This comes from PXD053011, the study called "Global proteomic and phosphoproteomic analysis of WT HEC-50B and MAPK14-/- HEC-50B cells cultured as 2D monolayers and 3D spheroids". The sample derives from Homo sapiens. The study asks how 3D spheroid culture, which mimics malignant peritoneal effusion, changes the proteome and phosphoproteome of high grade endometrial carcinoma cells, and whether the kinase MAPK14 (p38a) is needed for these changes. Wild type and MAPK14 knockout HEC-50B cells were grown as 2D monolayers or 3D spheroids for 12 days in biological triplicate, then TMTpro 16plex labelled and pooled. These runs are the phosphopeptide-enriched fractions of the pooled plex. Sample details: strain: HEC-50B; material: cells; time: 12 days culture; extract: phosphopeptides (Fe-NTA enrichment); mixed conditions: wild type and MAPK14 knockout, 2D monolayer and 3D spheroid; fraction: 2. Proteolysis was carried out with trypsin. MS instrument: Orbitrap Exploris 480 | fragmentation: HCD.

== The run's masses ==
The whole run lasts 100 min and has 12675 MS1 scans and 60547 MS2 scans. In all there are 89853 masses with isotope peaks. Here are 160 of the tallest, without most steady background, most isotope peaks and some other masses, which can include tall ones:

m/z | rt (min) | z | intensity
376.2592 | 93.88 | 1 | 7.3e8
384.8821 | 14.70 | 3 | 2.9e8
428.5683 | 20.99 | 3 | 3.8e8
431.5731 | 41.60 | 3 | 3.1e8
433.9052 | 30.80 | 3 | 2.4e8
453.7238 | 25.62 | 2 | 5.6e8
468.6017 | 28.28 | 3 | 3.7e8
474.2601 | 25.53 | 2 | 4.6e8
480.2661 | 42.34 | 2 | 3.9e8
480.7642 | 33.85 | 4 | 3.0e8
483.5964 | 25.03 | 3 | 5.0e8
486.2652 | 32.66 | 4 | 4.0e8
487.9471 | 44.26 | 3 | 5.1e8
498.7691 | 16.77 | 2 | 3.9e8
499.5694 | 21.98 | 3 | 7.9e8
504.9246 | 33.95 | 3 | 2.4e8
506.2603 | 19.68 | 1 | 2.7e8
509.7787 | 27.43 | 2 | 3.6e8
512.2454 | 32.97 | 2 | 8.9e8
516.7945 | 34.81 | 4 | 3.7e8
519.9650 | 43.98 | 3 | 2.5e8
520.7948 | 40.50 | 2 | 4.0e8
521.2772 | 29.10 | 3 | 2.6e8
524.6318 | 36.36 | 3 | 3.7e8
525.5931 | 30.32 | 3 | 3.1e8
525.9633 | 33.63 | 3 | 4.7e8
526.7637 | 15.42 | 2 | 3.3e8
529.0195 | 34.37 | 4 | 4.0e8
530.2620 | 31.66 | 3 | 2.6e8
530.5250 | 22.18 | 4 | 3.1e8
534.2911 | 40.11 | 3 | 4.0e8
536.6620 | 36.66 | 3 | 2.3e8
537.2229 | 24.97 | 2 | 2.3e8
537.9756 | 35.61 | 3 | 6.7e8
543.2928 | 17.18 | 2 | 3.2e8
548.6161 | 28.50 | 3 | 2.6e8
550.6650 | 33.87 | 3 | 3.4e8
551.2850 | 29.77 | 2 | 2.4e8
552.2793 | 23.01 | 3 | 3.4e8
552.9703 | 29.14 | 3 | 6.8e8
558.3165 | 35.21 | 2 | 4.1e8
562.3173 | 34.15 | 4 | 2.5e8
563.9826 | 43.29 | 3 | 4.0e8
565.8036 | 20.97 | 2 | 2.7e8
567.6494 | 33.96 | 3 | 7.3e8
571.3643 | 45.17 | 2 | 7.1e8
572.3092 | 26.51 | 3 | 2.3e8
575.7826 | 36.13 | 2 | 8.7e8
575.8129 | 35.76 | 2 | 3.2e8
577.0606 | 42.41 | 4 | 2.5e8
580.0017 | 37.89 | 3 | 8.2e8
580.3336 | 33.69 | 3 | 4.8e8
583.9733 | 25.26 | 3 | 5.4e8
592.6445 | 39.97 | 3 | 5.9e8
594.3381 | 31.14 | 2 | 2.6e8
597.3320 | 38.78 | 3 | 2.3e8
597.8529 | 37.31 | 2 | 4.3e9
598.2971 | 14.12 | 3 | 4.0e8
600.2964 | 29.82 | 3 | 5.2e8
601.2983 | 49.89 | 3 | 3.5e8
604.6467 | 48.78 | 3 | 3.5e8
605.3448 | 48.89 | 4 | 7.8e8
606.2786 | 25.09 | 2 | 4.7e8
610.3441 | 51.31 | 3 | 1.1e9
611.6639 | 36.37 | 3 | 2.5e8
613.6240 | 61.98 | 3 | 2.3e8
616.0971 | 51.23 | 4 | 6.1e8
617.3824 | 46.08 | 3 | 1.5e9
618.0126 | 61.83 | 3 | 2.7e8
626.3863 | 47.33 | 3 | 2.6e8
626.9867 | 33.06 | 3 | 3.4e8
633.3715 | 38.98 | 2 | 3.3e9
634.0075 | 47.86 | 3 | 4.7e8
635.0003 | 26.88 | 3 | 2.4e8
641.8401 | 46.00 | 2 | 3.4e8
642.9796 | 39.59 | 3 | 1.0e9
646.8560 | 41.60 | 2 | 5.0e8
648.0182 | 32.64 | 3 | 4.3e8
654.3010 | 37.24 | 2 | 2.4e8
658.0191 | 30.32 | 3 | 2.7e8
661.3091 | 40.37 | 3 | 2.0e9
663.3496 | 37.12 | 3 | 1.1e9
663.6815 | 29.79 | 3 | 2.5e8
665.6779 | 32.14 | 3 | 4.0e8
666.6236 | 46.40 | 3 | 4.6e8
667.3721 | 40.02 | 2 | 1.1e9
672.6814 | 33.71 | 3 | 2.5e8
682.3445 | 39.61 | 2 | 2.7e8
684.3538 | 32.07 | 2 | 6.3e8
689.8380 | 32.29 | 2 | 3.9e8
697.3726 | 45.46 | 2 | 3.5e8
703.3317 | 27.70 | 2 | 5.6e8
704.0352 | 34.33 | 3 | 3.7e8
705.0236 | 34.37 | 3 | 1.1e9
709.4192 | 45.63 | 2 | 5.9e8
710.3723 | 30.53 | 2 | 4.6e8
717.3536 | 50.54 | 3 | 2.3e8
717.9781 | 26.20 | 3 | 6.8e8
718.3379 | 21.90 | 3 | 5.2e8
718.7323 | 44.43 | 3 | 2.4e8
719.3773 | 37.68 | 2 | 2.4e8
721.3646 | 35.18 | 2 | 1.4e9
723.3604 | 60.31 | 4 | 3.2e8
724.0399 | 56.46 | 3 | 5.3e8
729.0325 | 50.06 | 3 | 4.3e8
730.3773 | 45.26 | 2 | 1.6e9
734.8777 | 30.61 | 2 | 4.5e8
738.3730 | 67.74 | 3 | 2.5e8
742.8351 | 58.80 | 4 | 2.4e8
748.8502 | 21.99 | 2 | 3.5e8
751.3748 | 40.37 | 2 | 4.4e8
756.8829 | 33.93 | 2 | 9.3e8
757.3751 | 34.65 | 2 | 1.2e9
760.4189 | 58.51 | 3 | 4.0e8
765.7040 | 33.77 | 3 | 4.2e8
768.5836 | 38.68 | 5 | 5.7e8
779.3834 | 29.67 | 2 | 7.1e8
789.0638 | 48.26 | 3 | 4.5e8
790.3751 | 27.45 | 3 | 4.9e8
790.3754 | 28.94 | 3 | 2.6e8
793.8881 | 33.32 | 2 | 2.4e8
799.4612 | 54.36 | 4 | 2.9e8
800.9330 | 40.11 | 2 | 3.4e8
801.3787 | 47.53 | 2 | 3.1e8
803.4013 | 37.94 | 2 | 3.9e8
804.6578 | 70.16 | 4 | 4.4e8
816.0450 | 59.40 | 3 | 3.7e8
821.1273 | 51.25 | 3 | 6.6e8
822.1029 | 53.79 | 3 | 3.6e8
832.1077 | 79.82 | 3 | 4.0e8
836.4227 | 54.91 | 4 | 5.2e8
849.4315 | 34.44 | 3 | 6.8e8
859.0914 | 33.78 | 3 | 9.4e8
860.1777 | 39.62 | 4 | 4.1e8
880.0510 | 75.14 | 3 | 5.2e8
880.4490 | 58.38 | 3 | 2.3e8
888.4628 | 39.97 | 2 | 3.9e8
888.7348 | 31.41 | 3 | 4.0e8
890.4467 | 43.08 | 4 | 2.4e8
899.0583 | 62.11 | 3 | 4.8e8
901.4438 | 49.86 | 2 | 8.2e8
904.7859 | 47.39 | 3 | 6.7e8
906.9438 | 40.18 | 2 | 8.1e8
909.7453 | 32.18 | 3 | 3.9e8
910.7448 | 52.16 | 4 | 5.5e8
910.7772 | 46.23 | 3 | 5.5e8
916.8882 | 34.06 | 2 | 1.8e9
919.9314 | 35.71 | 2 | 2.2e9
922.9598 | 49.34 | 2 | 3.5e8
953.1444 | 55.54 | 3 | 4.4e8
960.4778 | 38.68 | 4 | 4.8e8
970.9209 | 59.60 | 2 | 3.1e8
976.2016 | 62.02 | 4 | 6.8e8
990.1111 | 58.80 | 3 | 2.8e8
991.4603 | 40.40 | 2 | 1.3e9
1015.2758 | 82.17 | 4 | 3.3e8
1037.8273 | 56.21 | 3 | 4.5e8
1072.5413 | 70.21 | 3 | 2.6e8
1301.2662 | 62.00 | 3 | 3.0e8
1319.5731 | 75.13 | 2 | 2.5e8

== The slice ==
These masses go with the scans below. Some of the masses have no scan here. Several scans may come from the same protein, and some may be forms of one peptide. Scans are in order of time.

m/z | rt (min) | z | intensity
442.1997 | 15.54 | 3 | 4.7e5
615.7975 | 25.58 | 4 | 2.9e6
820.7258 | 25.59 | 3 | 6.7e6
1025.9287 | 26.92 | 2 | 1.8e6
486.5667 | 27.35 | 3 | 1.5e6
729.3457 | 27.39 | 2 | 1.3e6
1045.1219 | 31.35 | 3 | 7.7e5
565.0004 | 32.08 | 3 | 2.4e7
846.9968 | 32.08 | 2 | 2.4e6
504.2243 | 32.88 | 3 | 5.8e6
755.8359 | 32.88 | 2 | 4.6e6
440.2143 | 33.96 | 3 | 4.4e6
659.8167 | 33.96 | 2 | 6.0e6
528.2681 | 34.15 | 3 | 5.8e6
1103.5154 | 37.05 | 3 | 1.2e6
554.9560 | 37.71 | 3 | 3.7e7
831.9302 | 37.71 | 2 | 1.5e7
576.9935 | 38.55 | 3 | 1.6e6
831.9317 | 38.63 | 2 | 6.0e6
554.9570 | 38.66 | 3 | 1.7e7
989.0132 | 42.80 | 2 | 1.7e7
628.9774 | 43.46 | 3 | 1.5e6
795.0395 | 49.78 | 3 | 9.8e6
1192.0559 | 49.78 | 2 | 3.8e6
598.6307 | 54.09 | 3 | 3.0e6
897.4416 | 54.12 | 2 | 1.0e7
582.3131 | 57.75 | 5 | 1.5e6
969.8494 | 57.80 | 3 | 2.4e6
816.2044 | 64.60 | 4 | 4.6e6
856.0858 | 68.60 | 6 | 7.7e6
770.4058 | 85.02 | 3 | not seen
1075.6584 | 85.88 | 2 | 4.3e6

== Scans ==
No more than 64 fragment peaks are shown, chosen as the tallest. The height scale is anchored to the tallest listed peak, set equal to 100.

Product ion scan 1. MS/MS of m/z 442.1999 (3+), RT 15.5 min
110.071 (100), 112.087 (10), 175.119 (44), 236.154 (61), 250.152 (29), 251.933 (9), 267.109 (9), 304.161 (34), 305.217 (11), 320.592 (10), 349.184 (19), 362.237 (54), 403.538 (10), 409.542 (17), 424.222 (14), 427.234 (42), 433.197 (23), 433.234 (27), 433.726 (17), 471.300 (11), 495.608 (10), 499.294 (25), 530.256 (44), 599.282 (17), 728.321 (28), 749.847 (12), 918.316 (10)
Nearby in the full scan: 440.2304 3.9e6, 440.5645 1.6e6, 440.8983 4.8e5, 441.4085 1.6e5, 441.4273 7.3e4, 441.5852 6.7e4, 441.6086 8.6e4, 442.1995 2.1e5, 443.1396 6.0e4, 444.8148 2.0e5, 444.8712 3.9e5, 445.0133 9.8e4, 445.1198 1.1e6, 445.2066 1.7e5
Rank 1: (tmtpro)-GHES(ph)PEER (99%)
Protein: G patch domain-containing protein 8 (GPATCH8, Q9UKJ3)
Labelled peaks: 110.071: immonium H, 112.087: immonium R-NH3, 175.119: y1, 250.152: b2 2+, 267.109: int(HE), 304.161: y2, 305.217: cleaved tag, 349.184: b4-H3PO4 2+, 362.237: b1, 409.542: prec-H3PO4 3+, 471.300: a2, 499.294: b2, 530.256: y4, 599.282: y5-H3PO4, 728.321: y6-H3PO4

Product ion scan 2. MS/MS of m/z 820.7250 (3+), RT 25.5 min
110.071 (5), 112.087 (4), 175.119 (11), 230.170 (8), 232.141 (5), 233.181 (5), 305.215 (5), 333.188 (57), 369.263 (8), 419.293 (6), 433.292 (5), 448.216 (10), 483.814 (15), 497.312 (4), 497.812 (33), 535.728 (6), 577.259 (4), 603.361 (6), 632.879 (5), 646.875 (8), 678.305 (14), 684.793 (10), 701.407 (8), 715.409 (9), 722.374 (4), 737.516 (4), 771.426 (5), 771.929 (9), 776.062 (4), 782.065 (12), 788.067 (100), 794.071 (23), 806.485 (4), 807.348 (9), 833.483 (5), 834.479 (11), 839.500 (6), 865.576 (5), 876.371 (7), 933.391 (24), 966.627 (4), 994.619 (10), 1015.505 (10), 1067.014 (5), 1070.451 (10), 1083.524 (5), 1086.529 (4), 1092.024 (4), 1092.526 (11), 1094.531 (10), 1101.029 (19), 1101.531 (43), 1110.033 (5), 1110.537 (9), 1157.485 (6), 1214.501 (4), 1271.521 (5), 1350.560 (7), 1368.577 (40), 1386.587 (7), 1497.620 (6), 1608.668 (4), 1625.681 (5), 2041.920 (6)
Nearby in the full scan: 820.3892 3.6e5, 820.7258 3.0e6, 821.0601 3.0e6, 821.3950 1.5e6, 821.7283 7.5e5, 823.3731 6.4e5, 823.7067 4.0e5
Rank 1: (tmtpro)-K(tmtpro)QEPGGSHGS(ph)ETEDTGR (99%)
Protein: G patch domain-containing protein 8 (GPATCH8, Q9UKJ3)
Labelled peaks: 110.071: immonium H, 112.087: immonium R-NH3, 175.119: y1, 232.141: y2, 305.215: cleaved tag, 333.188: y3, 369.263: b1 2+, 433.292: b2 2+, 448.216: y4, 497.812: b3 2+, 535.728: y10-H3PO4 2+, 577.259: y5, 603.361: b6 2+, 646.875: b7 2+, 678.305: y6, 684.793: y14-H3PO4 2+, 715.409: b8 2+, 737.516: b1, 788.067: prec-H3PO4 3+, 807.348: y7, 865.576: b2, 876.371: y8-H3PO4, 933.391: y9-H3PO4, 966.627: a3, 994.619: b3, 1015.505: b14-H3PO4 2+, 1070.451: y10-H3PO4, 1157.485: y11-H3PO4, 1214.501: y12-H3PO4, 1271.521: y13-H3PO4, 1368.577: y14-H3PO4, 1497.620: y15-H3PO4, 1625.681: y16-H3PO4

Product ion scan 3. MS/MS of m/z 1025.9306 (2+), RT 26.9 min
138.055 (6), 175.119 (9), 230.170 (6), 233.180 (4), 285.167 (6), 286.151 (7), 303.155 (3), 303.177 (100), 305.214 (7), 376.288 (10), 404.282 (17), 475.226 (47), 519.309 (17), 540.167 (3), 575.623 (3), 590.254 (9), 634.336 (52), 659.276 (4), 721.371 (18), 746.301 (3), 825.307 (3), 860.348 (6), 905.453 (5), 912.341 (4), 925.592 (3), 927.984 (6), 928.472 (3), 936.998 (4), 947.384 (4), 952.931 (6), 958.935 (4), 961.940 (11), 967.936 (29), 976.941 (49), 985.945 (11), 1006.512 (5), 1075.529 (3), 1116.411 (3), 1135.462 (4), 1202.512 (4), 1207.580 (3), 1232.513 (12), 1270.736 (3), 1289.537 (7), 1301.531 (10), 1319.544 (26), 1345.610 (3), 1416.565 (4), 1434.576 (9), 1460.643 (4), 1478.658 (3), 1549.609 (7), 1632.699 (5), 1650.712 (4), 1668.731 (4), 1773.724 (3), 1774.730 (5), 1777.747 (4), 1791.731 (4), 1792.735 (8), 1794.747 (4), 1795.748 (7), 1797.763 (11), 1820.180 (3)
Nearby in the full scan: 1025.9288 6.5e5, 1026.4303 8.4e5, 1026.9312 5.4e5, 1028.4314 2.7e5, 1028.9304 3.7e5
Rank 1: (tmtpro)-VDDSPSTSGGSS(ph)DGDQR (80%); else (tmtpro)-VDDSPSTSGGS(ph)SDGDQR (20%)
Too few site-determining ions to place the modification firmly.
Protein: Ubiquitin-conjugating enzyme E2 E2 (UBE2E2, Q96LR5)
Labelled peaks under the best match: 175.119: y1, 285.167: y2-H2O, 286.151: y2-NH3, 303.177: y2, 305.214: cleaved tag, 376.288: a1, 404.282: b1, 475.226: y4, 519.309: b2, 590.254: y5, 634.336: b3, 659.276: y6-H3PO4, 721.371: b4, 746.301: y7-H3PO4, 860.348: y9-H3PO4, 905.453: b6, 947.384: y10-H3PO4, 976.941: prec-H3PO4 2+, 1075.529: b8-H2O, 1135.462: y12-H3PO4, 1207.580: b10, 1232.513: y13-H3PO4, 1319.544: y14-H3PO4, 1434.576: y15-H3PO4, 1478.658: b13-H3PO4, 1549.609: y16-H3PO4, 1650.712: b15-H3PO4

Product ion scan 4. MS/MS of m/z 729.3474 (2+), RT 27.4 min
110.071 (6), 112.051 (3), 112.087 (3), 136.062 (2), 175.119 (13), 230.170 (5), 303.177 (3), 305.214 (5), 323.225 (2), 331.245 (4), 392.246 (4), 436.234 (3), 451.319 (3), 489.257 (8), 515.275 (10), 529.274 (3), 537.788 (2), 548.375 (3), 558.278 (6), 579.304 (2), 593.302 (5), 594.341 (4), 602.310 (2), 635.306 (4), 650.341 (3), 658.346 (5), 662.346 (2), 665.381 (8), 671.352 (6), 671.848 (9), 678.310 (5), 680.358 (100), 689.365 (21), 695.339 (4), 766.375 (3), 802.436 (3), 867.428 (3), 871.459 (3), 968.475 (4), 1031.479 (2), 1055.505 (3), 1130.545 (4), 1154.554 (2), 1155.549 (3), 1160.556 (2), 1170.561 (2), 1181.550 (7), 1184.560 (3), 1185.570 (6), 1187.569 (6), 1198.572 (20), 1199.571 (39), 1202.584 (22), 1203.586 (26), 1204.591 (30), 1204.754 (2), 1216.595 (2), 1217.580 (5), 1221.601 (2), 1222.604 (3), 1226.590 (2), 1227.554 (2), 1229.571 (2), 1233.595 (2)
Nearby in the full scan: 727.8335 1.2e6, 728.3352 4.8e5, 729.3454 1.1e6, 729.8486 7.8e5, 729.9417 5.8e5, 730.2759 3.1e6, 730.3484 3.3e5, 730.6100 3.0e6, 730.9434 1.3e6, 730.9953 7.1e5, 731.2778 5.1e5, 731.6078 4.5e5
Rank 1: (tmtpro)-STTAHS(ph)WQR (99%)
Protein: G patch domain-containing protein 8 (GPATCH8, Q9UKJ3)
Labelled peaks: 110.071: immonium H, 112.087: immonium R-NH3, 175.119: y1, 303.177: y2, 305.214: cleaved tag, 392.246: b1, 436.234: b6-H3PO4 2+, 489.257: y3, 529.274: b7-H3PO4 2+, 558.278: y4-H3PO4, 593.302: b8-H3PO4 2+, 594.341: b3, 665.381: b4, 680.358: prec-H3PO4 2+, 695.339: y5-H3PO4, 766.375: y6-H3PO4, 802.436: b5, 867.428: y7-H3PO4, 871.459: b6-H3PO4, 968.475: y8-H3PO4

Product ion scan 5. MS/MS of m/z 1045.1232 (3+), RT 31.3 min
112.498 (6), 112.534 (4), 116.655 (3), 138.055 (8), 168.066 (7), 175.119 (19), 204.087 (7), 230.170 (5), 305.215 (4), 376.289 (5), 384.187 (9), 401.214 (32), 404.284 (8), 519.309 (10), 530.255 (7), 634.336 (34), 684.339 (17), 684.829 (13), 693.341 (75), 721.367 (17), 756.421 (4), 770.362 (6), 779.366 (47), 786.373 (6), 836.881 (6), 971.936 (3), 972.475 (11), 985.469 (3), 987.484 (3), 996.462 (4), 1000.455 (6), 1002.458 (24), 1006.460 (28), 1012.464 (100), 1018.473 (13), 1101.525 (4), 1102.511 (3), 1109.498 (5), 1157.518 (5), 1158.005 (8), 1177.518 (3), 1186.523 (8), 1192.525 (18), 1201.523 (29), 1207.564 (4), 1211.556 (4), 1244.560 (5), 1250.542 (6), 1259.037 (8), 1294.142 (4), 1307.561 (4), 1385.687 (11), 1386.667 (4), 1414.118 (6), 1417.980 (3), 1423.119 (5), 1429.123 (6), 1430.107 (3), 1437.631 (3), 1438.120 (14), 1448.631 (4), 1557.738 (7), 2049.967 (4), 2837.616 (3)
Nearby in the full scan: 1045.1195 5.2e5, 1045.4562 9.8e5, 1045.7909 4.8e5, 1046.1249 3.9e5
Rank 1: (tmtpro)-VDDSPSTSGGSS(ph)DGDQRESVQQEPER (50%); else (tmtpro)-VDDSPSTSGGS(ph)SDGDQRESVQQEPER (35%); else (tmtpro)-VDDSPS(ph)TSGGSSDGDQRESVQQEPER (5%)
Too few site-determining ions to place the modification firmly.
Protein: Ubiquitin-conjugating enzyme E2 E2 (UBE2E2, Q96LR5)
Labelled peaks under the best match: 175.119: y1, 305.215: cleaved tag, 376.289: a1, 384.187: y3-NH3, 401.214: y3, 404.284: b1, 519.309: b2, 530.255: y4, 634.336: b3, 684.339: y11-H2O 2+, 684.829: y11-NH3 2+, 693.341: y11 2+, 721.367: b4, 770.362: y13-H2O 2+, 779.366: y13 2+, 786.373: y6, 836.881: y14 2+, 971.936: y18-H3PO4 2+, 972.475: y8, 1012.464: prec-H3PO4 3+, 1101.525: y9, 1109.498: y21-H3PO4 2+, 1158.005: y22-H3PO4 2+, 1201.523: y23-H3PO4 2+, 1207.564: b10, 1259.037: y24-H3PO4 2+, 1385.687: y11, 1557.738: y13

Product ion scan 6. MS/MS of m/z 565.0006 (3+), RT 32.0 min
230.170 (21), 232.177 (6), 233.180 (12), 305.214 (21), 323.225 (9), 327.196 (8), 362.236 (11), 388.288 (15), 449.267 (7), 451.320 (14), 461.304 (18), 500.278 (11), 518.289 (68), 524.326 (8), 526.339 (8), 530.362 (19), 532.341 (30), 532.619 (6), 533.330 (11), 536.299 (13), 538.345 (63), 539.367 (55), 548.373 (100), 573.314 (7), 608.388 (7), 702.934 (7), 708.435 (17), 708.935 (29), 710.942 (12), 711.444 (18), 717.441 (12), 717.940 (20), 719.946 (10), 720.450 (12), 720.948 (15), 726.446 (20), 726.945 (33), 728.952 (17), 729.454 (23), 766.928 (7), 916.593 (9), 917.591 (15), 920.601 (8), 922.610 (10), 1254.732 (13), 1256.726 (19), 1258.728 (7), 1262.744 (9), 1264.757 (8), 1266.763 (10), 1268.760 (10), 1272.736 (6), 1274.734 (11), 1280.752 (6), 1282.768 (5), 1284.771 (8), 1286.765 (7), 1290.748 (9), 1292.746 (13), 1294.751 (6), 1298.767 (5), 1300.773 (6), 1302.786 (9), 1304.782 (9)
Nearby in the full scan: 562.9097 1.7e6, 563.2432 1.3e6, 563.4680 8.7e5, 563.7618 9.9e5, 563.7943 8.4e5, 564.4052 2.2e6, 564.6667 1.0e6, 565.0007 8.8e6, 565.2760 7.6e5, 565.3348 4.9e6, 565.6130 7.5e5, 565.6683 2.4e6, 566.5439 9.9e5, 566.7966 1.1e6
Rank 1: (tmtpro)-GSS(ph)PK(tmtpro)PK(tmtpro) (98%)
Protein: G patch domain-containing protein 8 (GPATCH8, Q9UKJ3)
Labelled peaks: 305.214: cleaved tag, 362.236: b1, 449.267: b2, 451.320: y1, 518.289: b3-H3PO4, 524.326: b5-H3PO4 2+, 530.362: y2-H2O, 532.341: prec-H3PO4 3+, 539.367: y4 2+, 548.373: y2, 573.314: b5 2+

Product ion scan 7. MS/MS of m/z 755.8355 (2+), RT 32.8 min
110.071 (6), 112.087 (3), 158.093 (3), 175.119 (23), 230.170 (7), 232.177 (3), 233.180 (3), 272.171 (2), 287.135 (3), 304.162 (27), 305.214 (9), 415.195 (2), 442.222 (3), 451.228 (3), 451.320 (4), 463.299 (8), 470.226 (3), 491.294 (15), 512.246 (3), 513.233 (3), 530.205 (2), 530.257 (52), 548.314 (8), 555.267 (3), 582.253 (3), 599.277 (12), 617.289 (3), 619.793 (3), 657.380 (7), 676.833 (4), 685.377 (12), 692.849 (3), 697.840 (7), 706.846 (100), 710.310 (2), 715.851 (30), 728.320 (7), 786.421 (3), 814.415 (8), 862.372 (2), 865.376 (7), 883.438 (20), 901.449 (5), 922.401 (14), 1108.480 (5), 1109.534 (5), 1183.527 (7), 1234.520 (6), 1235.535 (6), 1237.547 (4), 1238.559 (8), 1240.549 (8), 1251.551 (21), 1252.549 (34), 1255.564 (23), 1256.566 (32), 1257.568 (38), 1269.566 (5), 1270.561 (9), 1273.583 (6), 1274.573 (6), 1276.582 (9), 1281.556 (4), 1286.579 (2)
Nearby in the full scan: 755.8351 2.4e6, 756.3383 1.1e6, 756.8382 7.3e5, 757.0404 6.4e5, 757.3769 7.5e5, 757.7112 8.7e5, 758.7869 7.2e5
Relative to scan 1, this peptide measures about 186.08 Da heavier. Recurring here: that scan's y1, y2 and y4. Moved by the same mass: that scan's b1 to 548.314 (b2 here), b2 to 685.377 (b3 here).
Rank 1: (tmtpro)-WGHES(ph)PEER (99%)
Protein: G patch domain-containing protein 8 (GPATCH8, Q9UKJ3)
Labelled peaks: 110.071: immonium H, 112.087: immonium R-NH3, 158.093: y1-NH3, 175.119: y1, 287.135: y2-NH3, 304.162: y2, 305.214: cleaved tag, 415.195: y3-H2O, 442.222: b5-H3PO4 2+, 463.299: a1, 491.294: b1, 512.246: y4-H2O, 513.233: y4-NH3, 530.257: y4, 548.314: b2, 555.267: b7-H3PO4 2+, 599.277: y5-H3PO4, 619.793: b8-H3PO4 2+, 657.380: a3, 685.377: b3, 706.846: prec-H3PO4 2+, 728.320: y6-H3PO4, 786.421: a4, 814.415: b4, 865.376: y7-H3PO4, 883.438: b5-H3PO4, 922.401: y8-H3PO4, 1109.534: b7-H3PO4

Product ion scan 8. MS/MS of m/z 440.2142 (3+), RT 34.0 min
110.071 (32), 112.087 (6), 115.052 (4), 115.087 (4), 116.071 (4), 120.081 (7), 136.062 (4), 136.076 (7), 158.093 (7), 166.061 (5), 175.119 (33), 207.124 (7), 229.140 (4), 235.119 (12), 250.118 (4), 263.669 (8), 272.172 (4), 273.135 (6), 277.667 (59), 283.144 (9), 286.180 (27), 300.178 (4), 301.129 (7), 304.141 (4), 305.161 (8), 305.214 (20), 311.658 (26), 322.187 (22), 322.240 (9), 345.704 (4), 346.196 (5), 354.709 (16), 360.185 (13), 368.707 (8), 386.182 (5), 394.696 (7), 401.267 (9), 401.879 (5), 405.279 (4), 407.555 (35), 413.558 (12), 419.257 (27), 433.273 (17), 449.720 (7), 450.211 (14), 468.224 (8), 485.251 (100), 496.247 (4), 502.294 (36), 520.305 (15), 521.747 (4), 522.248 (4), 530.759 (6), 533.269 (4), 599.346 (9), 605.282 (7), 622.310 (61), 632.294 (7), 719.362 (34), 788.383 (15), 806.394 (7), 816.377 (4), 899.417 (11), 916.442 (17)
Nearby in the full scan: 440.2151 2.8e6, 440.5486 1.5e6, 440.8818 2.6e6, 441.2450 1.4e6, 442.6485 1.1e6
Rank 1: (tmtpro)-QS(ph)PHYFR (99%)
Protein: G patch domain-containing protein 8 (GPATCH8, Q9UKJ3)
Labelled peaks: 110.071: immonium H, 112.087: immonium R-NH3, 120.081: immonium F, 136.076: immonium Y, 158.093: y1-NH3, 175.119: y1, 207.124: int(PH-CO), 235.119: int(PH), 273.135: int(HY-CO), 301.129: int(HY), 305.161: y2-NH3, 305.214: cleaved tag, 311.658: y4 2+, 322.187: y2, 360.185: y5 2+, 368.707: b4-H3PO4 2+, 394.696: y6-H3PO4 2+, 405.279: a1, 407.555: prec-H3PO4 3+, 433.273: b1, 468.224: y3-NH3, 485.251: y3, 502.294: b2-H3PO4, 599.346: b3-H3PO4, 605.282: y4-NH3, 622.310: y4, 719.362: y5, 788.383: y6-H3PO4, 816.377: b4-H2O

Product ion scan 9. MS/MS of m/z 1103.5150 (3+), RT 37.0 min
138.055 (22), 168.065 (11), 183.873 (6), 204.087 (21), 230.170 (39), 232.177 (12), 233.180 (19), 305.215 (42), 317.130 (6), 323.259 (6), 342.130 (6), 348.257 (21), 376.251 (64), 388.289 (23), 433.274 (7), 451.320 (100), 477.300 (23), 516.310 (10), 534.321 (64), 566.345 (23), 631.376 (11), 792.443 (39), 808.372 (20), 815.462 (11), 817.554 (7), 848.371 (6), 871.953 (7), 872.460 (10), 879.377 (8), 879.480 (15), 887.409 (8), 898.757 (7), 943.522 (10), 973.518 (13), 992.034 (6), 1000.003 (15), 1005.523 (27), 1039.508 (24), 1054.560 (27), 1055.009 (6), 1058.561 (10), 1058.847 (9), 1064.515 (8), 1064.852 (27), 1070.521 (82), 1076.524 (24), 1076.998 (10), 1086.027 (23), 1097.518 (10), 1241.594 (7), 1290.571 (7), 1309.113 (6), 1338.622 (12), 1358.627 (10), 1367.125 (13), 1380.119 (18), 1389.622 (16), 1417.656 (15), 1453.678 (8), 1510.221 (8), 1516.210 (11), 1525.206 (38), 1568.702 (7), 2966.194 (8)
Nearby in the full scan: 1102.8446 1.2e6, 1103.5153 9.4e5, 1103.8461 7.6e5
Rank 1: (tmtpro)-ATGPPSQN(deam)S(ph)NIGTGRGSEGDC(cam)SPEDK(tmtpro) as its M+1 isotope (50%); else (tmtpro)-ATGPPSQNS(ph)N(deam)IGTGRGSEGDC(cam)SPEDK(tmtpro) as its M+1 isotope (30%)
Protein: G patch domain-containing protein 8 (GPATCH8, Q9UKJ3)
Labelled peaks under the best match: 305.215: cleaved tag, 342.130: int(PED), 348.257: a1, 376.251: b1, 451.320: y1, 477.300: b2, 516.310: b3-H2O, 534.321: b3, 566.345: y2, 631.376: b4, 792.443: y4, 815.462: b6, 879.480: y5, 943.522: b7, 1000.003: b18-H3PO4 2+, 1039.508: y6, 1058.561: b8, 1070.521: prec-H3PO4 3+, 1086.027: b20-H3PO4 2+, 1097.518: prec-NH3 3+, 1241.594: b10-H3PO4, 1290.571: y21 2+, 1338.622: y23-H3PO4 2+, 1367.125: y24-H3PO4 2+, 1380.119: b25-H3PO4 2+, 1417.656: y25-H3PO4 2+

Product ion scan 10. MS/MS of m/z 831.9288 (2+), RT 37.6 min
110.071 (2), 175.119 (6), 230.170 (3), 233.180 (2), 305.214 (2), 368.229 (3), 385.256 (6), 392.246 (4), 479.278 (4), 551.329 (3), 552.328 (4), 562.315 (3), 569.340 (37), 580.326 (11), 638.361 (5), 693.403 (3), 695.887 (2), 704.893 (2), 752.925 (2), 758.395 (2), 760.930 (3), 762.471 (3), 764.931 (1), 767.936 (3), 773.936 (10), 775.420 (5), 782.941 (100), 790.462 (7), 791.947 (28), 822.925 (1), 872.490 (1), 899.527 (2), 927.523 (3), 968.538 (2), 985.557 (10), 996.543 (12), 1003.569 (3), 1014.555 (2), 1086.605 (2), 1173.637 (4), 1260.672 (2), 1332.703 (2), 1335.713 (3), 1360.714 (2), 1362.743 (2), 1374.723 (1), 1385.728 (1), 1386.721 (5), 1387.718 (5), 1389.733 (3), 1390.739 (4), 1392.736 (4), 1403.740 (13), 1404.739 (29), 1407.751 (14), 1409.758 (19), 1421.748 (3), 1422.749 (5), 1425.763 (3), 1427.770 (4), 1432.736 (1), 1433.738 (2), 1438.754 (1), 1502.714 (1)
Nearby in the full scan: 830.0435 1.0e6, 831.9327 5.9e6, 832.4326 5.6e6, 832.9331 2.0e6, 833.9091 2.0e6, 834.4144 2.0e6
Rank 1: (tmtpro)-SSTPLHS(ph)PSPIR (90%); else (tmtpro)-SSTPLHSPS(ph)PIR (5%)
Too few site-determining ions to place the modification firmly.
Protein: BAG family molecular chaperone regulator 3 (BAG3, O95817)
Labelled peaks under the best match: 110.071: immonium H, 175.119: y1, 305.214: cleaved tag, 368.229: y3-NH3, 385.256: y3, 392.246: b1, 479.278: b2, 551.329: y5-H2O, 552.328: a3, 562.315: b3-H2O, 569.340: y5, 580.326: b3, 638.361: y6-H3PO4, 695.887: b11-H3PO4 2+, 762.471: a5, 775.420: y7-H3PO4, 782.941: prec-H3PO4 2+, 790.462: b5, 822.925: prec-H2O 2+, 899.527: a6, 927.523: b6, 985.557: y9-H3PO4, 996.543: b7-H3PO4, 1086.605: y10-H3PO4, 1173.637: y11-H3PO4

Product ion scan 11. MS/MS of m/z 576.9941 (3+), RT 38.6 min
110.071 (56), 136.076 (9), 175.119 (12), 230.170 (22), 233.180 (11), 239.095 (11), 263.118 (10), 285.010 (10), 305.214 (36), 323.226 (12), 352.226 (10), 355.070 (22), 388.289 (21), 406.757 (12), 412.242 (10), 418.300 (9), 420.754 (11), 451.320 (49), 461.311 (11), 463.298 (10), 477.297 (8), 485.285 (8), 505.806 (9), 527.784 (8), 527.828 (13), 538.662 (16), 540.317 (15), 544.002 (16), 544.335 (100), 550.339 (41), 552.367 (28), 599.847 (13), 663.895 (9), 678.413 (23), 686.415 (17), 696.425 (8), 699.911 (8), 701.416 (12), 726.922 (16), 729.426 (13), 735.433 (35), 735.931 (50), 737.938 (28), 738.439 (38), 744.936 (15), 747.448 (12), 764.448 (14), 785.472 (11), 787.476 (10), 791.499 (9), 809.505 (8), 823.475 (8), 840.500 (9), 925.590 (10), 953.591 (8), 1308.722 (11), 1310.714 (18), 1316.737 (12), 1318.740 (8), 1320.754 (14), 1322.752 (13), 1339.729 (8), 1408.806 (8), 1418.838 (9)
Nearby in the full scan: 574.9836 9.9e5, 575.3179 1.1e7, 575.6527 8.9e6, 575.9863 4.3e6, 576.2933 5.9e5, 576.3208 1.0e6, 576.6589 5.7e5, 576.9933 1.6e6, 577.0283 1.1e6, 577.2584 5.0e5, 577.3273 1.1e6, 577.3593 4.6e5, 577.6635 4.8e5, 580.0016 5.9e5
Rank 1: (tmtpro)-RIEHLGS(ph)TK(tmtpro) (99%)
Protein: Tensin-2 (TNS2, Q63HR2)
Labelled peaks: 110.071: immonium H, 305.214: cleaved tag, 352.226: b3 2+, 412.242: b4-NH3 2+, 420.754: b4 2+, 451.320: y1, 461.311: b1, 477.297: b5 2+, 505.806: b6 2+, 540.317: b7-H3PO4 2+, 544.335: prec-H3PO4 3+, 552.367: y2, 678.413: y4-H3PO4, 686.415: b3-NH3, 791.499: y5-H3PO4, 823.475: b4-NH3, 840.500: b4, 925.590: a5, 953.591: b5

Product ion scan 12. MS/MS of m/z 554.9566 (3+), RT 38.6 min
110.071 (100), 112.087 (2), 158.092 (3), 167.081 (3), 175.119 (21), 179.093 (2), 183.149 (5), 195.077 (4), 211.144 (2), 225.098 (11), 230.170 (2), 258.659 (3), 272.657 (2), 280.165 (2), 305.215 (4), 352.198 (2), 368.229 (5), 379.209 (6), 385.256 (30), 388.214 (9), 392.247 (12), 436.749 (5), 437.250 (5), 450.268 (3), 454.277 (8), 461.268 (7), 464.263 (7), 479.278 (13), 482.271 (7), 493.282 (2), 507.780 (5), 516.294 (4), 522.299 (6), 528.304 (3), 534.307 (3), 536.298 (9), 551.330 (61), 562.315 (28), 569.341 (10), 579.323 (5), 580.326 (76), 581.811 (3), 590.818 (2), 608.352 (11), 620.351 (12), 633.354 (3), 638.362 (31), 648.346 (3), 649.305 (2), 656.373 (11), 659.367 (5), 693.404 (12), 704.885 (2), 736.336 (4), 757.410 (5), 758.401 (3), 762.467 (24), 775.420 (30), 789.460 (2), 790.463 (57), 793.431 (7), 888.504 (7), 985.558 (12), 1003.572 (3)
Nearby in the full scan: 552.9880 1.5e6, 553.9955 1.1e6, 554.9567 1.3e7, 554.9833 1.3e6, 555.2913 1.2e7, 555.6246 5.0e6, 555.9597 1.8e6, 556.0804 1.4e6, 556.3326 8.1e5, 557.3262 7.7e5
Same neutral mass as scan 10, in a different charge state. A modification may sit on another residue here, which would move the fragments between the two sites. Shared peaks include that scan's b1, b2, b3, b5, y1 and y3.
Rank 1: (tmtpro)-SSTPLHSPS(ph)PIR (99%)
Protein: BAG family molecular chaperone regulator 3 (BAG3, O95817)
Labelled peaks: 110.071: immonium H, 112.087: immonium R-NH3, 158.092: y1-NH3, 175.119: y1, 183.149: int(PL-CO), 211.144: int(PL), 225.098: int(HS), 305.215: cleaved tag, 368.229: y3-NH3, 385.256: y3, 388.214: y7-H3PO4 2+, 392.247: b1, 454.277: y4-H3PO4, 461.268: b2-H2O, 464.263: b6 2+, 479.278: b2, 493.282: y9-H3PO4 2+, 507.780: b7 2+, 522.299: prec-H3PO4 3+, 551.330: y5-H3PO4, 562.315: b3-H2O, 580.326: b3, 590.818: b9-H3PO4 2+, 638.362: y6-H3PO4, 649.305: y5, 659.367: b4-H2O, 736.336: y6, 762.467: a5, 775.420: y7-H3PO4, 790.463: b5, 888.504: y8-H3PO4, 985.558: y9-H3PO4

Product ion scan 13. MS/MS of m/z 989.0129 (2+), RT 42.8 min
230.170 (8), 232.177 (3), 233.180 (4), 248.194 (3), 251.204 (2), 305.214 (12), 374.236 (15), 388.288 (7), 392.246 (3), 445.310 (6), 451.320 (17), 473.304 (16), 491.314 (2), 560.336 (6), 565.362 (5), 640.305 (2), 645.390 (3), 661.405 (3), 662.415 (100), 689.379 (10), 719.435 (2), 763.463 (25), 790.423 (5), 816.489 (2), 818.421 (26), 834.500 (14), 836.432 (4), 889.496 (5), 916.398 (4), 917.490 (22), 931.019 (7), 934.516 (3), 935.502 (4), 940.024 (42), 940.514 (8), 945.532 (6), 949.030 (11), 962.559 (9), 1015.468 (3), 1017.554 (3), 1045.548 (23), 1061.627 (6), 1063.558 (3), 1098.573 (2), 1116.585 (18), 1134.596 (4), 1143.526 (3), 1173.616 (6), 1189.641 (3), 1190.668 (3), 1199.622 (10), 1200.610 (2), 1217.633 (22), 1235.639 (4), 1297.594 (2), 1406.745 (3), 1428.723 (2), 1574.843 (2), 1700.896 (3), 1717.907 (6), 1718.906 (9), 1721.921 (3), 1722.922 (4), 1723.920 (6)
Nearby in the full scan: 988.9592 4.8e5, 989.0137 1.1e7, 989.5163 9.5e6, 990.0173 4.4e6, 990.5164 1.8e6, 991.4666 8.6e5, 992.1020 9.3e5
Rank 1: (tmtpro)-S(ph)VSEEVQATPNK(tmtpro) (75%); else (tmtpro)-SVS(ph)EEVQATPNK(tmtpro) (20%)
Too few site-determining ions to place the modification firmly.
Protein: G patch domain-containing protein 8 (GPATCH8, Q9UKJ3)
Labelled peaks under the best match: 305.214: cleaved tag, 451.320: y1, 473.304: b2-H3PO4, 560.336: b3-H3PO4, 565.362: y2, 640.305: b3-H2O, 645.390: y3-NH3, 662.415: y3, 689.379: b4-H3PO4, 763.463: y4, 816.489: y5-H2O, 818.421: b5-H3PO4, 834.500: y5, 916.398: b5, 917.490: b6-H3PO4, 940.024: prec-H3PO4 2+, 945.532: y6-NH3, 962.559: y6, 1015.468: b6, 1045.548: b7-H3PO4, 1061.627: y7, 1116.585: b8-H3PO4, 1143.526: b7, 1190.668: y8, 1217.633: b9-H3PO4, 1297.594: b9-H2O, 1406.745: y10, 1428.723: b11-H3PO4

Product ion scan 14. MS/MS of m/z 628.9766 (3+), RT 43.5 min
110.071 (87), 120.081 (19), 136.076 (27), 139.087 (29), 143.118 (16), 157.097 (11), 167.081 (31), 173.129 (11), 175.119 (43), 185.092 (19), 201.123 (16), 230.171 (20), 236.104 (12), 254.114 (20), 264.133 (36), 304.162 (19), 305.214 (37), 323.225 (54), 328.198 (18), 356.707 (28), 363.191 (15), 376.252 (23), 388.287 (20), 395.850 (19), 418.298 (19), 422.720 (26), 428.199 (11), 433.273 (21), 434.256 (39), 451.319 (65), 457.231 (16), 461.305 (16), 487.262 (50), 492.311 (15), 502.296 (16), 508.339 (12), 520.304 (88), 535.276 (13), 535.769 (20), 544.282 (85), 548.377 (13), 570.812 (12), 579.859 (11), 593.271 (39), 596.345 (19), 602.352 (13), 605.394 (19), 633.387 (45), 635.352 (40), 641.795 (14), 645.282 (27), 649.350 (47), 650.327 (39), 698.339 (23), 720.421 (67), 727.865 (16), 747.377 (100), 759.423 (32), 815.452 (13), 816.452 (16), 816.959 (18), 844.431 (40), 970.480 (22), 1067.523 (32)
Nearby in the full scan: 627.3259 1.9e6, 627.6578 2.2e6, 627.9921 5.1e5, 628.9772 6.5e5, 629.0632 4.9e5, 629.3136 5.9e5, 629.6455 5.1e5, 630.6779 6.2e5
Rank 1: (tmtpro)-AGSISPGS(ph)PPYPQSR (99%)
Protein: Tensin-2 (TNS2, Q63HR2)
Labelled peaks: 136.076: immonium Y, 175.119: y1, 305.214: cleaved tag, 376.252: b1, 422.720: y7 2+, 433.273: b2, 457.231: y8-H3PO4 2+, 487.262: y4, 492.311: a3, 502.296: b3-H2O, 520.304: b3, 605.394: a4, 633.387: b4, 650.327: y5, 720.421: b5, 747.377: y6, 844.431: y7, 970.480: y9-H3PO4, 1067.523: y10-H3PO4

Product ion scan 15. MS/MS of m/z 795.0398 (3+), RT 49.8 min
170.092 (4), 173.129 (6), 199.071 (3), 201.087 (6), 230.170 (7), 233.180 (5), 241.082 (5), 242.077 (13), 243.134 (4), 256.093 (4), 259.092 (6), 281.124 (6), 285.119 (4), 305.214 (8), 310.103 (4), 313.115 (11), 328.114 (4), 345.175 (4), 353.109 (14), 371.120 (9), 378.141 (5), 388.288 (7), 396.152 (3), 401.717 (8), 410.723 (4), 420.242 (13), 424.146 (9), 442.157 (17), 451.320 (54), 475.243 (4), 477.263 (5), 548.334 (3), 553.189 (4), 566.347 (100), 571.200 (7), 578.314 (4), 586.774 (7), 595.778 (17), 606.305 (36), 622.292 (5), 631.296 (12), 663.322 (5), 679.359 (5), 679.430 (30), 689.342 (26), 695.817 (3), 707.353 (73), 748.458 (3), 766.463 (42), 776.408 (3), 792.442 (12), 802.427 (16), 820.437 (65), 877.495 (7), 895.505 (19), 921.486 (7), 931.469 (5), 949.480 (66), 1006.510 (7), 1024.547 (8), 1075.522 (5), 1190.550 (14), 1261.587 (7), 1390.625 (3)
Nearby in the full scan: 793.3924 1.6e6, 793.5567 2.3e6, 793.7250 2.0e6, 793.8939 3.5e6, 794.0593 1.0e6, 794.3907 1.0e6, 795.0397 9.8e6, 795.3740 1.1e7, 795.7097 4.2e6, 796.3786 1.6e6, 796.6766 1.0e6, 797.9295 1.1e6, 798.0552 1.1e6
Rank 1: (tmtpro)-DGETLEGS(ph)DAEESLDK(tmtpro) (99%)
Protein: Chromodomain-helicase-DNA-binding protein 7 (CHD7, Q9P2D1)
Labelled peaks: 201.087: int(AE), 241.082: int(EE-H2O), 243.134: int(LE), 259.092: int(EE), 305.214: cleaved tag, 420.242: b1, 451.320: y1, 477.263: b2, 548.334: y2-H2O, 566.347: y2, 578.314: a3, 606.305: b3, 679.359: a4, 679.430: y3, 689.342: b4-H2O, 707.353: b4, 748.458: y4-H2O, 766.463: y4, 792.442: a5, 802.427: b5-H2O, 820.437: b5, 877.495: y5-H2O, 895.505: y5, 921.486: a6, 931.469: b6-H2O, 949.480: b6, 1006.510: b7, 1024.547: y6, 1075.522: b8-H3PO4, 1190.550: b9-H3PO4, 1261.587: b10-H3PO4, 1390.625: b11-H3PO4

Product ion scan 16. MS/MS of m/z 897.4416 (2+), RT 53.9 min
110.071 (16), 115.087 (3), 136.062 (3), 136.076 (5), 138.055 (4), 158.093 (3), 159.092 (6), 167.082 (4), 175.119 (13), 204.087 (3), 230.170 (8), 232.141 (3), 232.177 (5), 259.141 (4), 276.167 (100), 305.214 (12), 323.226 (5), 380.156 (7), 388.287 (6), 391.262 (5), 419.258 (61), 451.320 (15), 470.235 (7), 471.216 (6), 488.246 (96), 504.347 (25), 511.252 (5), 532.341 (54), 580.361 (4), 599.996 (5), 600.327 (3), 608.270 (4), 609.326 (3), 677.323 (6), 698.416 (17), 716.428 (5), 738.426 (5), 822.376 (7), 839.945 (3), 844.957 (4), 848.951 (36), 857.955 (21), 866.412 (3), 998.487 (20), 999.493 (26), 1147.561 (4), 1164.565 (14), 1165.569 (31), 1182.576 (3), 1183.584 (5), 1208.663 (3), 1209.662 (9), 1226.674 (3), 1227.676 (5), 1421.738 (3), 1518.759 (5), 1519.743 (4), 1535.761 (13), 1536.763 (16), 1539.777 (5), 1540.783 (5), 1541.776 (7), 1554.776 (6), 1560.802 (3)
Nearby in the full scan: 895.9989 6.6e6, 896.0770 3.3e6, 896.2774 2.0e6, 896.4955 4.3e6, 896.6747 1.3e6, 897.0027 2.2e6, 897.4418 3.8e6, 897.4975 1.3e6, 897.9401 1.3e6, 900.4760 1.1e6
Rank 1: (tmtpro)-NIPS(ph)PGQLDPDTR (99%)
Protein: Chromodomain-helicase-DNA-binding protein 7 (CHD7, Q9P2D1)
Labelled peaks: 158.093: y1-NH3, 175.119: y1, 259.141: y2-NH3, 276.167: y2, 305.214: cleaved tag, 391.262: a1, 419.258: b1, 470.235: y4-H2O, 471.216: y4-NH3, 488.246: y4, 504.347: a2, 511.252: int(PGQLD), 532.341: b2, 698.416: b4-H3PO4, 998.487: y9, 1164.565: y11-H3PO4, 1208.663: b9-H3PO4

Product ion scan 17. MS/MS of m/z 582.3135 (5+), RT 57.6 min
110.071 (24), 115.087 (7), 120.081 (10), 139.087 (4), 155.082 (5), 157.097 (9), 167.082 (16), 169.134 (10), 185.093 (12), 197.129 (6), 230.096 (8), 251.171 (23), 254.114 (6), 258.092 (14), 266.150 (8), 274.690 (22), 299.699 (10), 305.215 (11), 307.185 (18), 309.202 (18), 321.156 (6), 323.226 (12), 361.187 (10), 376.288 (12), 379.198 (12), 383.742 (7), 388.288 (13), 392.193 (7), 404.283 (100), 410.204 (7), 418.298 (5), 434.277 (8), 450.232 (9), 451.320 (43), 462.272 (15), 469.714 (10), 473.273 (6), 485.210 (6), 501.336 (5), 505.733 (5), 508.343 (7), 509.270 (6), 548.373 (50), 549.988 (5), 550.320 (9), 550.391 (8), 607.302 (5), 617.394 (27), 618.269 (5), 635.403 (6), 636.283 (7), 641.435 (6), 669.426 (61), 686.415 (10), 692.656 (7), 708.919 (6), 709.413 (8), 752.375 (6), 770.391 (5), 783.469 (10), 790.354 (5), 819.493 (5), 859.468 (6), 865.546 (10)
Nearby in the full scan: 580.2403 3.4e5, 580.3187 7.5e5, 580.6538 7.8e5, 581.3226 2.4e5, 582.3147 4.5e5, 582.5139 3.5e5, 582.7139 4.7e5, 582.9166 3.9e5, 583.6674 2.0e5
Rank 1: (tmtpro)-VPPAPVPC(cam)PPPS(ph)PGPSAVPSSPK(tmtpro) (40%); else (tmtpro)-VPPAPVPC(cam)PPPSPGPSAVPSS(ph)PK(tmtpro) (40%); else (tmtpro)-VPPAPVPC(cam)PPPSPGPS(ph)AVPSSPK(tmtpro) (10%)
Too few site-determining ions to place the modification firmly.
Protein: BAG family molecular chaperone regulator 3 (BAG3, O95817)
Labelled peaks under the best match: 155.082: int(PG), 157.097: int(PS-CO), 167.082: int(PS-H2O), 169.134: int(PV-CO), 185.093: int(PS), 197.129: int(PV), 230.096: int(PC(cam)-CO), 258.092: int(PC(cam)), 266.150: int(PPA), 274.690: y2 2+, 305.215: cleaved tag, 309.202: y3-H2O 2+, 376.288: a1, 404.283: b1, 410.204: int(PGPSA), 451.320: y1, 462.272: int(PPAPV), 501.336: b2, 509.270: int(PGPSAV), 548.373: y2, 617.394: y3-H2O, 635.403: y3, 641.435: a4, 669.426: b4, 819.493: y5, 865.546: b6

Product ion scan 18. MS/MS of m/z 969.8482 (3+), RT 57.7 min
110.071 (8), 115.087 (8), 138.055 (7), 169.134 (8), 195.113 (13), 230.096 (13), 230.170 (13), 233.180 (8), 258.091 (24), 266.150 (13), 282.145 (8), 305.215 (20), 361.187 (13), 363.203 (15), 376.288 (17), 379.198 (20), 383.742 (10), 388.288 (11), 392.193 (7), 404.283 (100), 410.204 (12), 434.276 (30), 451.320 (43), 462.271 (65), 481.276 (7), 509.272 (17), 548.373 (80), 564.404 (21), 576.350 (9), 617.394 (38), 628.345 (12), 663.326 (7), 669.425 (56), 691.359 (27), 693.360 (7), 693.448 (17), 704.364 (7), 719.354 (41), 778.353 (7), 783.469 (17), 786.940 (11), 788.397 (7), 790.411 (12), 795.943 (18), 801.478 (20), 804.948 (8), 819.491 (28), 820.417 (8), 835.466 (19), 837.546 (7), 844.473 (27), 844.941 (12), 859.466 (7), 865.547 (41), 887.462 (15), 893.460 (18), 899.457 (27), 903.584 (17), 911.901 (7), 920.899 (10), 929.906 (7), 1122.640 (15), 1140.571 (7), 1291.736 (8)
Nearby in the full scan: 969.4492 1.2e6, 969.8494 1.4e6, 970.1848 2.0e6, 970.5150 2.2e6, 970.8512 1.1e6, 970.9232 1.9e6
Rank 1: (tmtpro)-VPPAPVPC(cam)PPPSPGPSAVPSS(ph)PK(tmtpro) (90%)
Protein: BAG family molecular chaperone regulator 3 (BAG3, O95817)
Labelled peaks: 195.113: int(PP), 230.096: int(PC(cam)-CO), 258.091: int(PC(cam)), 266.150: int(PPA), 282.145: int(PPS), 305.215: cleaved tag, 363.203: int(PPAP), 376.288: a1, 379.198: int(PPPS), 404.283: b1, 410.204: int(PGPSA), 451.320: y1, 462.271: int(PPAPV), 509.272: int(PGPSAV), 548.373: y2, 617.394: y3-H3PO4, 669.425: b4, 704.364: y11 2+, 795.943: y14-H3PO4 2+, 801.478: y5-H3PO4, 844.473: y15-H3PO4 2+, 844.941: y14 2+, 865.547: b6, 893.460: y15 2+, 899.457: y5, 1122.640: b8

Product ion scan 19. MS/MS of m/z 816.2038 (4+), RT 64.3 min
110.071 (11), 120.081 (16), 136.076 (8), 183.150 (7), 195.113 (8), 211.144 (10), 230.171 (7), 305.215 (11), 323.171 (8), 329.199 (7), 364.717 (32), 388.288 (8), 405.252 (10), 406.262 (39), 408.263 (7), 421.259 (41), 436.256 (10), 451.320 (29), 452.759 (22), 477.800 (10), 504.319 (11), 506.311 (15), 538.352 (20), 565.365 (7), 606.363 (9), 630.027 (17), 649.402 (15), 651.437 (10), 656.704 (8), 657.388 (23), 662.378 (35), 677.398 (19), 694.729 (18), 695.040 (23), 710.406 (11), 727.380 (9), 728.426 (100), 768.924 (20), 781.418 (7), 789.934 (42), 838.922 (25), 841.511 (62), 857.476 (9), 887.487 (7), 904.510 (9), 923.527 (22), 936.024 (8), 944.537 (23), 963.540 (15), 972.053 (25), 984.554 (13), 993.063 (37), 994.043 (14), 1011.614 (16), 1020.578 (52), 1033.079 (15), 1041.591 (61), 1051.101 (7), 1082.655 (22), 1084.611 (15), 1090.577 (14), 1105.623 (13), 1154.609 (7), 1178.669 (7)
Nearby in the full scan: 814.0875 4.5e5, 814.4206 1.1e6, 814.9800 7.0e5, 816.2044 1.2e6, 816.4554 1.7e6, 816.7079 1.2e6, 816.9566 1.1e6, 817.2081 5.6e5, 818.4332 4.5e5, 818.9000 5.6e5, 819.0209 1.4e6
Rank 1: (tmtpro)-TPPGALLGAPPPLVPAPRPSS(ph)PPRGPGPAR (75%); else (tmtpro)-TPPGALLGAPPPLVPAPRPS(ph)SPPRGPGPAR (15%)
Too few site-determining ions to place the modification firmly.
Protein: Probable fibrosin-1 (FBRS, Q9HAH7)
Labelled peaks under the best match: 183.150: int(PL-CO), 195.113: int(PP), 211.144: int(PL), 305.215: cleaved tag, 323.171: int(PPGA), 405.252: int(PPPL), 406.262: b1, 436.256: int(PPGAL), 452.759: y9 2+, 504.319: int(PPPLV), 657.388: b4, 695.040: y20 3+, 710.406: y7, 727.380: y21 3+, 728.426: b5, 789.934: y16-H3PO4 2+, 838.922: y16 2+, 841.511: b6, 887.487: y9-NH3, 904.510: y9, 944.537: y19-H3PO4 2+, 993.063: y20-H3PO4 2+, 1011.614: b8, 1041.591: y21-H3PO4 2+, 1082.655: b9, 1090.577: y21 2+, 1105.623: y23-H3PO4 2+, 1154.609: y23 2+

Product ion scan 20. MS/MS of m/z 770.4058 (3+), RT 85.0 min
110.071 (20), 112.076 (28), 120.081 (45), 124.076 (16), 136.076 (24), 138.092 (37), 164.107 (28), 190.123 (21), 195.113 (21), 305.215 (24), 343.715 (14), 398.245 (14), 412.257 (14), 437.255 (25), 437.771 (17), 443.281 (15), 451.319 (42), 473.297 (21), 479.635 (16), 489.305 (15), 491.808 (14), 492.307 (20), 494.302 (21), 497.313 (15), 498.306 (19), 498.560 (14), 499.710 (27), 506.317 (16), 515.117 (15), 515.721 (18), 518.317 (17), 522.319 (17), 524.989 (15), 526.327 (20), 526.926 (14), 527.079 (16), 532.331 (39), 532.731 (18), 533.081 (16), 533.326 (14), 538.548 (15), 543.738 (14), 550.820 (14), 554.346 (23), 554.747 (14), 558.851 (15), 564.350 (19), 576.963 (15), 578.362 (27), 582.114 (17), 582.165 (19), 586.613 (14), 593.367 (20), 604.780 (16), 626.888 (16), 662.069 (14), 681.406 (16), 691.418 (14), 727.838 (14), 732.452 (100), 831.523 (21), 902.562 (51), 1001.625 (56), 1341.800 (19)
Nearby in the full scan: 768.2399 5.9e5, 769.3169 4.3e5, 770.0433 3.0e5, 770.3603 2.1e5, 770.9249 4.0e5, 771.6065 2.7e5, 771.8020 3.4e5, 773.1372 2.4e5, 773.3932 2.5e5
Rank 1: no peptide assigned

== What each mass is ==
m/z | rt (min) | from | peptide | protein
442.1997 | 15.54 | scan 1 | (tmtpro)-GHES(ph)PEER | GPATCH8
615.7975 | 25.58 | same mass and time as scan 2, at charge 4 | (tmtpro)-K(tmtpro)QEPGGSHGS(ph)ETEDTGR | GPATCH8
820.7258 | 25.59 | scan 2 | (tmtpro)-K(tmtpro)QEPGGSHGS(ph)ETEDTGR | GPATCH8
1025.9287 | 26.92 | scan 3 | (tmtpro)-VDDSPSTSGGSS(ph)DGDQR (site uncertain) | UBE2E2
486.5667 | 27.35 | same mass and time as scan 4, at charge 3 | (tmtpro)-STTAHS(ph)WQR | GPATCH8
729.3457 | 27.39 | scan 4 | (tmtpro)-STTAHS(ph)WQR | GPATCH8
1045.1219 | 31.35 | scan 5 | (tmtpro)-VDDSPSTSGGSS(ph)DGDQRESVQQEPER (site uncertain) | UBE2E2
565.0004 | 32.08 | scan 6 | (tmtpro)-GSS(ph)PK(tmtpro)PK(tmtpro) | GPATCH8
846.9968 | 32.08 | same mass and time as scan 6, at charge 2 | (tmtpro)-GSS(ph)PK(tmtpro)PK(tmtpro) | GPATCH8
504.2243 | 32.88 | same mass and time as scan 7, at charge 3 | (tmtpro)-WGHES(ph)PEER | GPATCH8
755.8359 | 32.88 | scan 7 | (tmtpro)-WGHES(ph)PEER | GPATCH8
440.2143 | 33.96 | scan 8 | (tmtpro)-QS(ph)PHYFR | GPATCH8
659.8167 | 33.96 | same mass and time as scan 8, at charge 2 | (tmtpro)-QS(ph)PHYFR | GPATCH8
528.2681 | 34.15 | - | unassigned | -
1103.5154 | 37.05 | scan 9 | (tmtpro)-ATGPPSQN(deam)S(ph)NIGTGRGSEGDC(cam)SPEDK(tmtpro) as its M+1 isotope (uncertain) | GPATCH8
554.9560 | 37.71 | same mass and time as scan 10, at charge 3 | (tmtpro)-SSTPLHS(ph)PSPIR (site uncertain) | BAG3
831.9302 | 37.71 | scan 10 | (tmtpro)-SSTPLHS(ph)PSPIR (site uncertain) | BAG3
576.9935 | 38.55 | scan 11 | (tmtpro)-RIEHLGS(ph)TK(tmtpro) | TNS2
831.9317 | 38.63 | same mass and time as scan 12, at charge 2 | (tmtpro)-SSTPLHSPS(ph)PIR | BAG3
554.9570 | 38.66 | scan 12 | (tmtpro)-SSTPLHSPS(ph)PIR | BAG3
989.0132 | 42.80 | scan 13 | (tmtpro)-S(ph)VSEEVQATPNK(tmtpro) (site uncertain) | GPATCH8
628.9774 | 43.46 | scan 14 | (tmtpro)-AGSISPGS(ph)PPYPQSR | TNS2
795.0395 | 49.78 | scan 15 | (tmtpro)-DGETLEGS(ph)DAEESLDK(tmtpro) | CHD7
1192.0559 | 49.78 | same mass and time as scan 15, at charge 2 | (tmtpro)-DGETLEGS(ph)DAEESLDK(tmtpro) | CHD7
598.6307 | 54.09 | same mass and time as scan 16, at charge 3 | (tmtpro)-NIPS(ph)PGQLDPDTR | CHD7
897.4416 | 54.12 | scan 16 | (tmtpro)-NIPS(ph)PGQLDPDTR | CHD7
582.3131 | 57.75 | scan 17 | (tmtpro)-VPPAPVPC(cam)PPPS(ph)PGPSAVPSSPK(tmtpro) (site uncertain) | BAG3
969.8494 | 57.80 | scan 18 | (tmtpro)-VPPAPVPC(cam)PPPSPGPSAVPSS(ph)PK(tmtpro) | BAG3
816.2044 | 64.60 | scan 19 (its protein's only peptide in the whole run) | (tmtpro)-TPPGALLGAPPPLVPAPRPSS(ph)PPRGPGPAR (site uncertain) | FBRS (rests on one peptide)
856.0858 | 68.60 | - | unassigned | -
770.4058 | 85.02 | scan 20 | unassigned | -
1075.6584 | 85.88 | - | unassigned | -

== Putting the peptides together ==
- Scans 1, 2, 4, 6, 7, 8, 9 and 13: 8 peptides of G patch domain-containing protein 8 (GPATCH8, Q9UKJ3). These scans cover residues 437-443, 644-660, 976-984, 1010-1018, 1034-1040, 1060-1085 and 1107-1118 of its 1502 residues.
- Scans 3 and 5: 2 peptides of Ubiquitin-conjugating enzyme E2 E2 (UBE2E2, Q96LR5). These scans cover residues 8-33 of its 201 residues.
- Scans 10, 12, 17 and 18: 2 peptides of BAG family molecular chaperone regulator 3 (BAG3, O95817). These scans cover residues 283-294 and 366-388 of its 575 residues.
- Scans 11 and 14: 2 peptides of Tensin-2 (TNS2, Q63HR2). These scans cover residues 96-104 and 828-842 of its 1409 residues.
- Scans 15 and 16: 2 peptides of Chromodomain-helicase-DNA-binding protein 7 (CHD7, Q9P2D1). These scans cover residues 2556-2568 and 2949-2964 of its 2997 residues.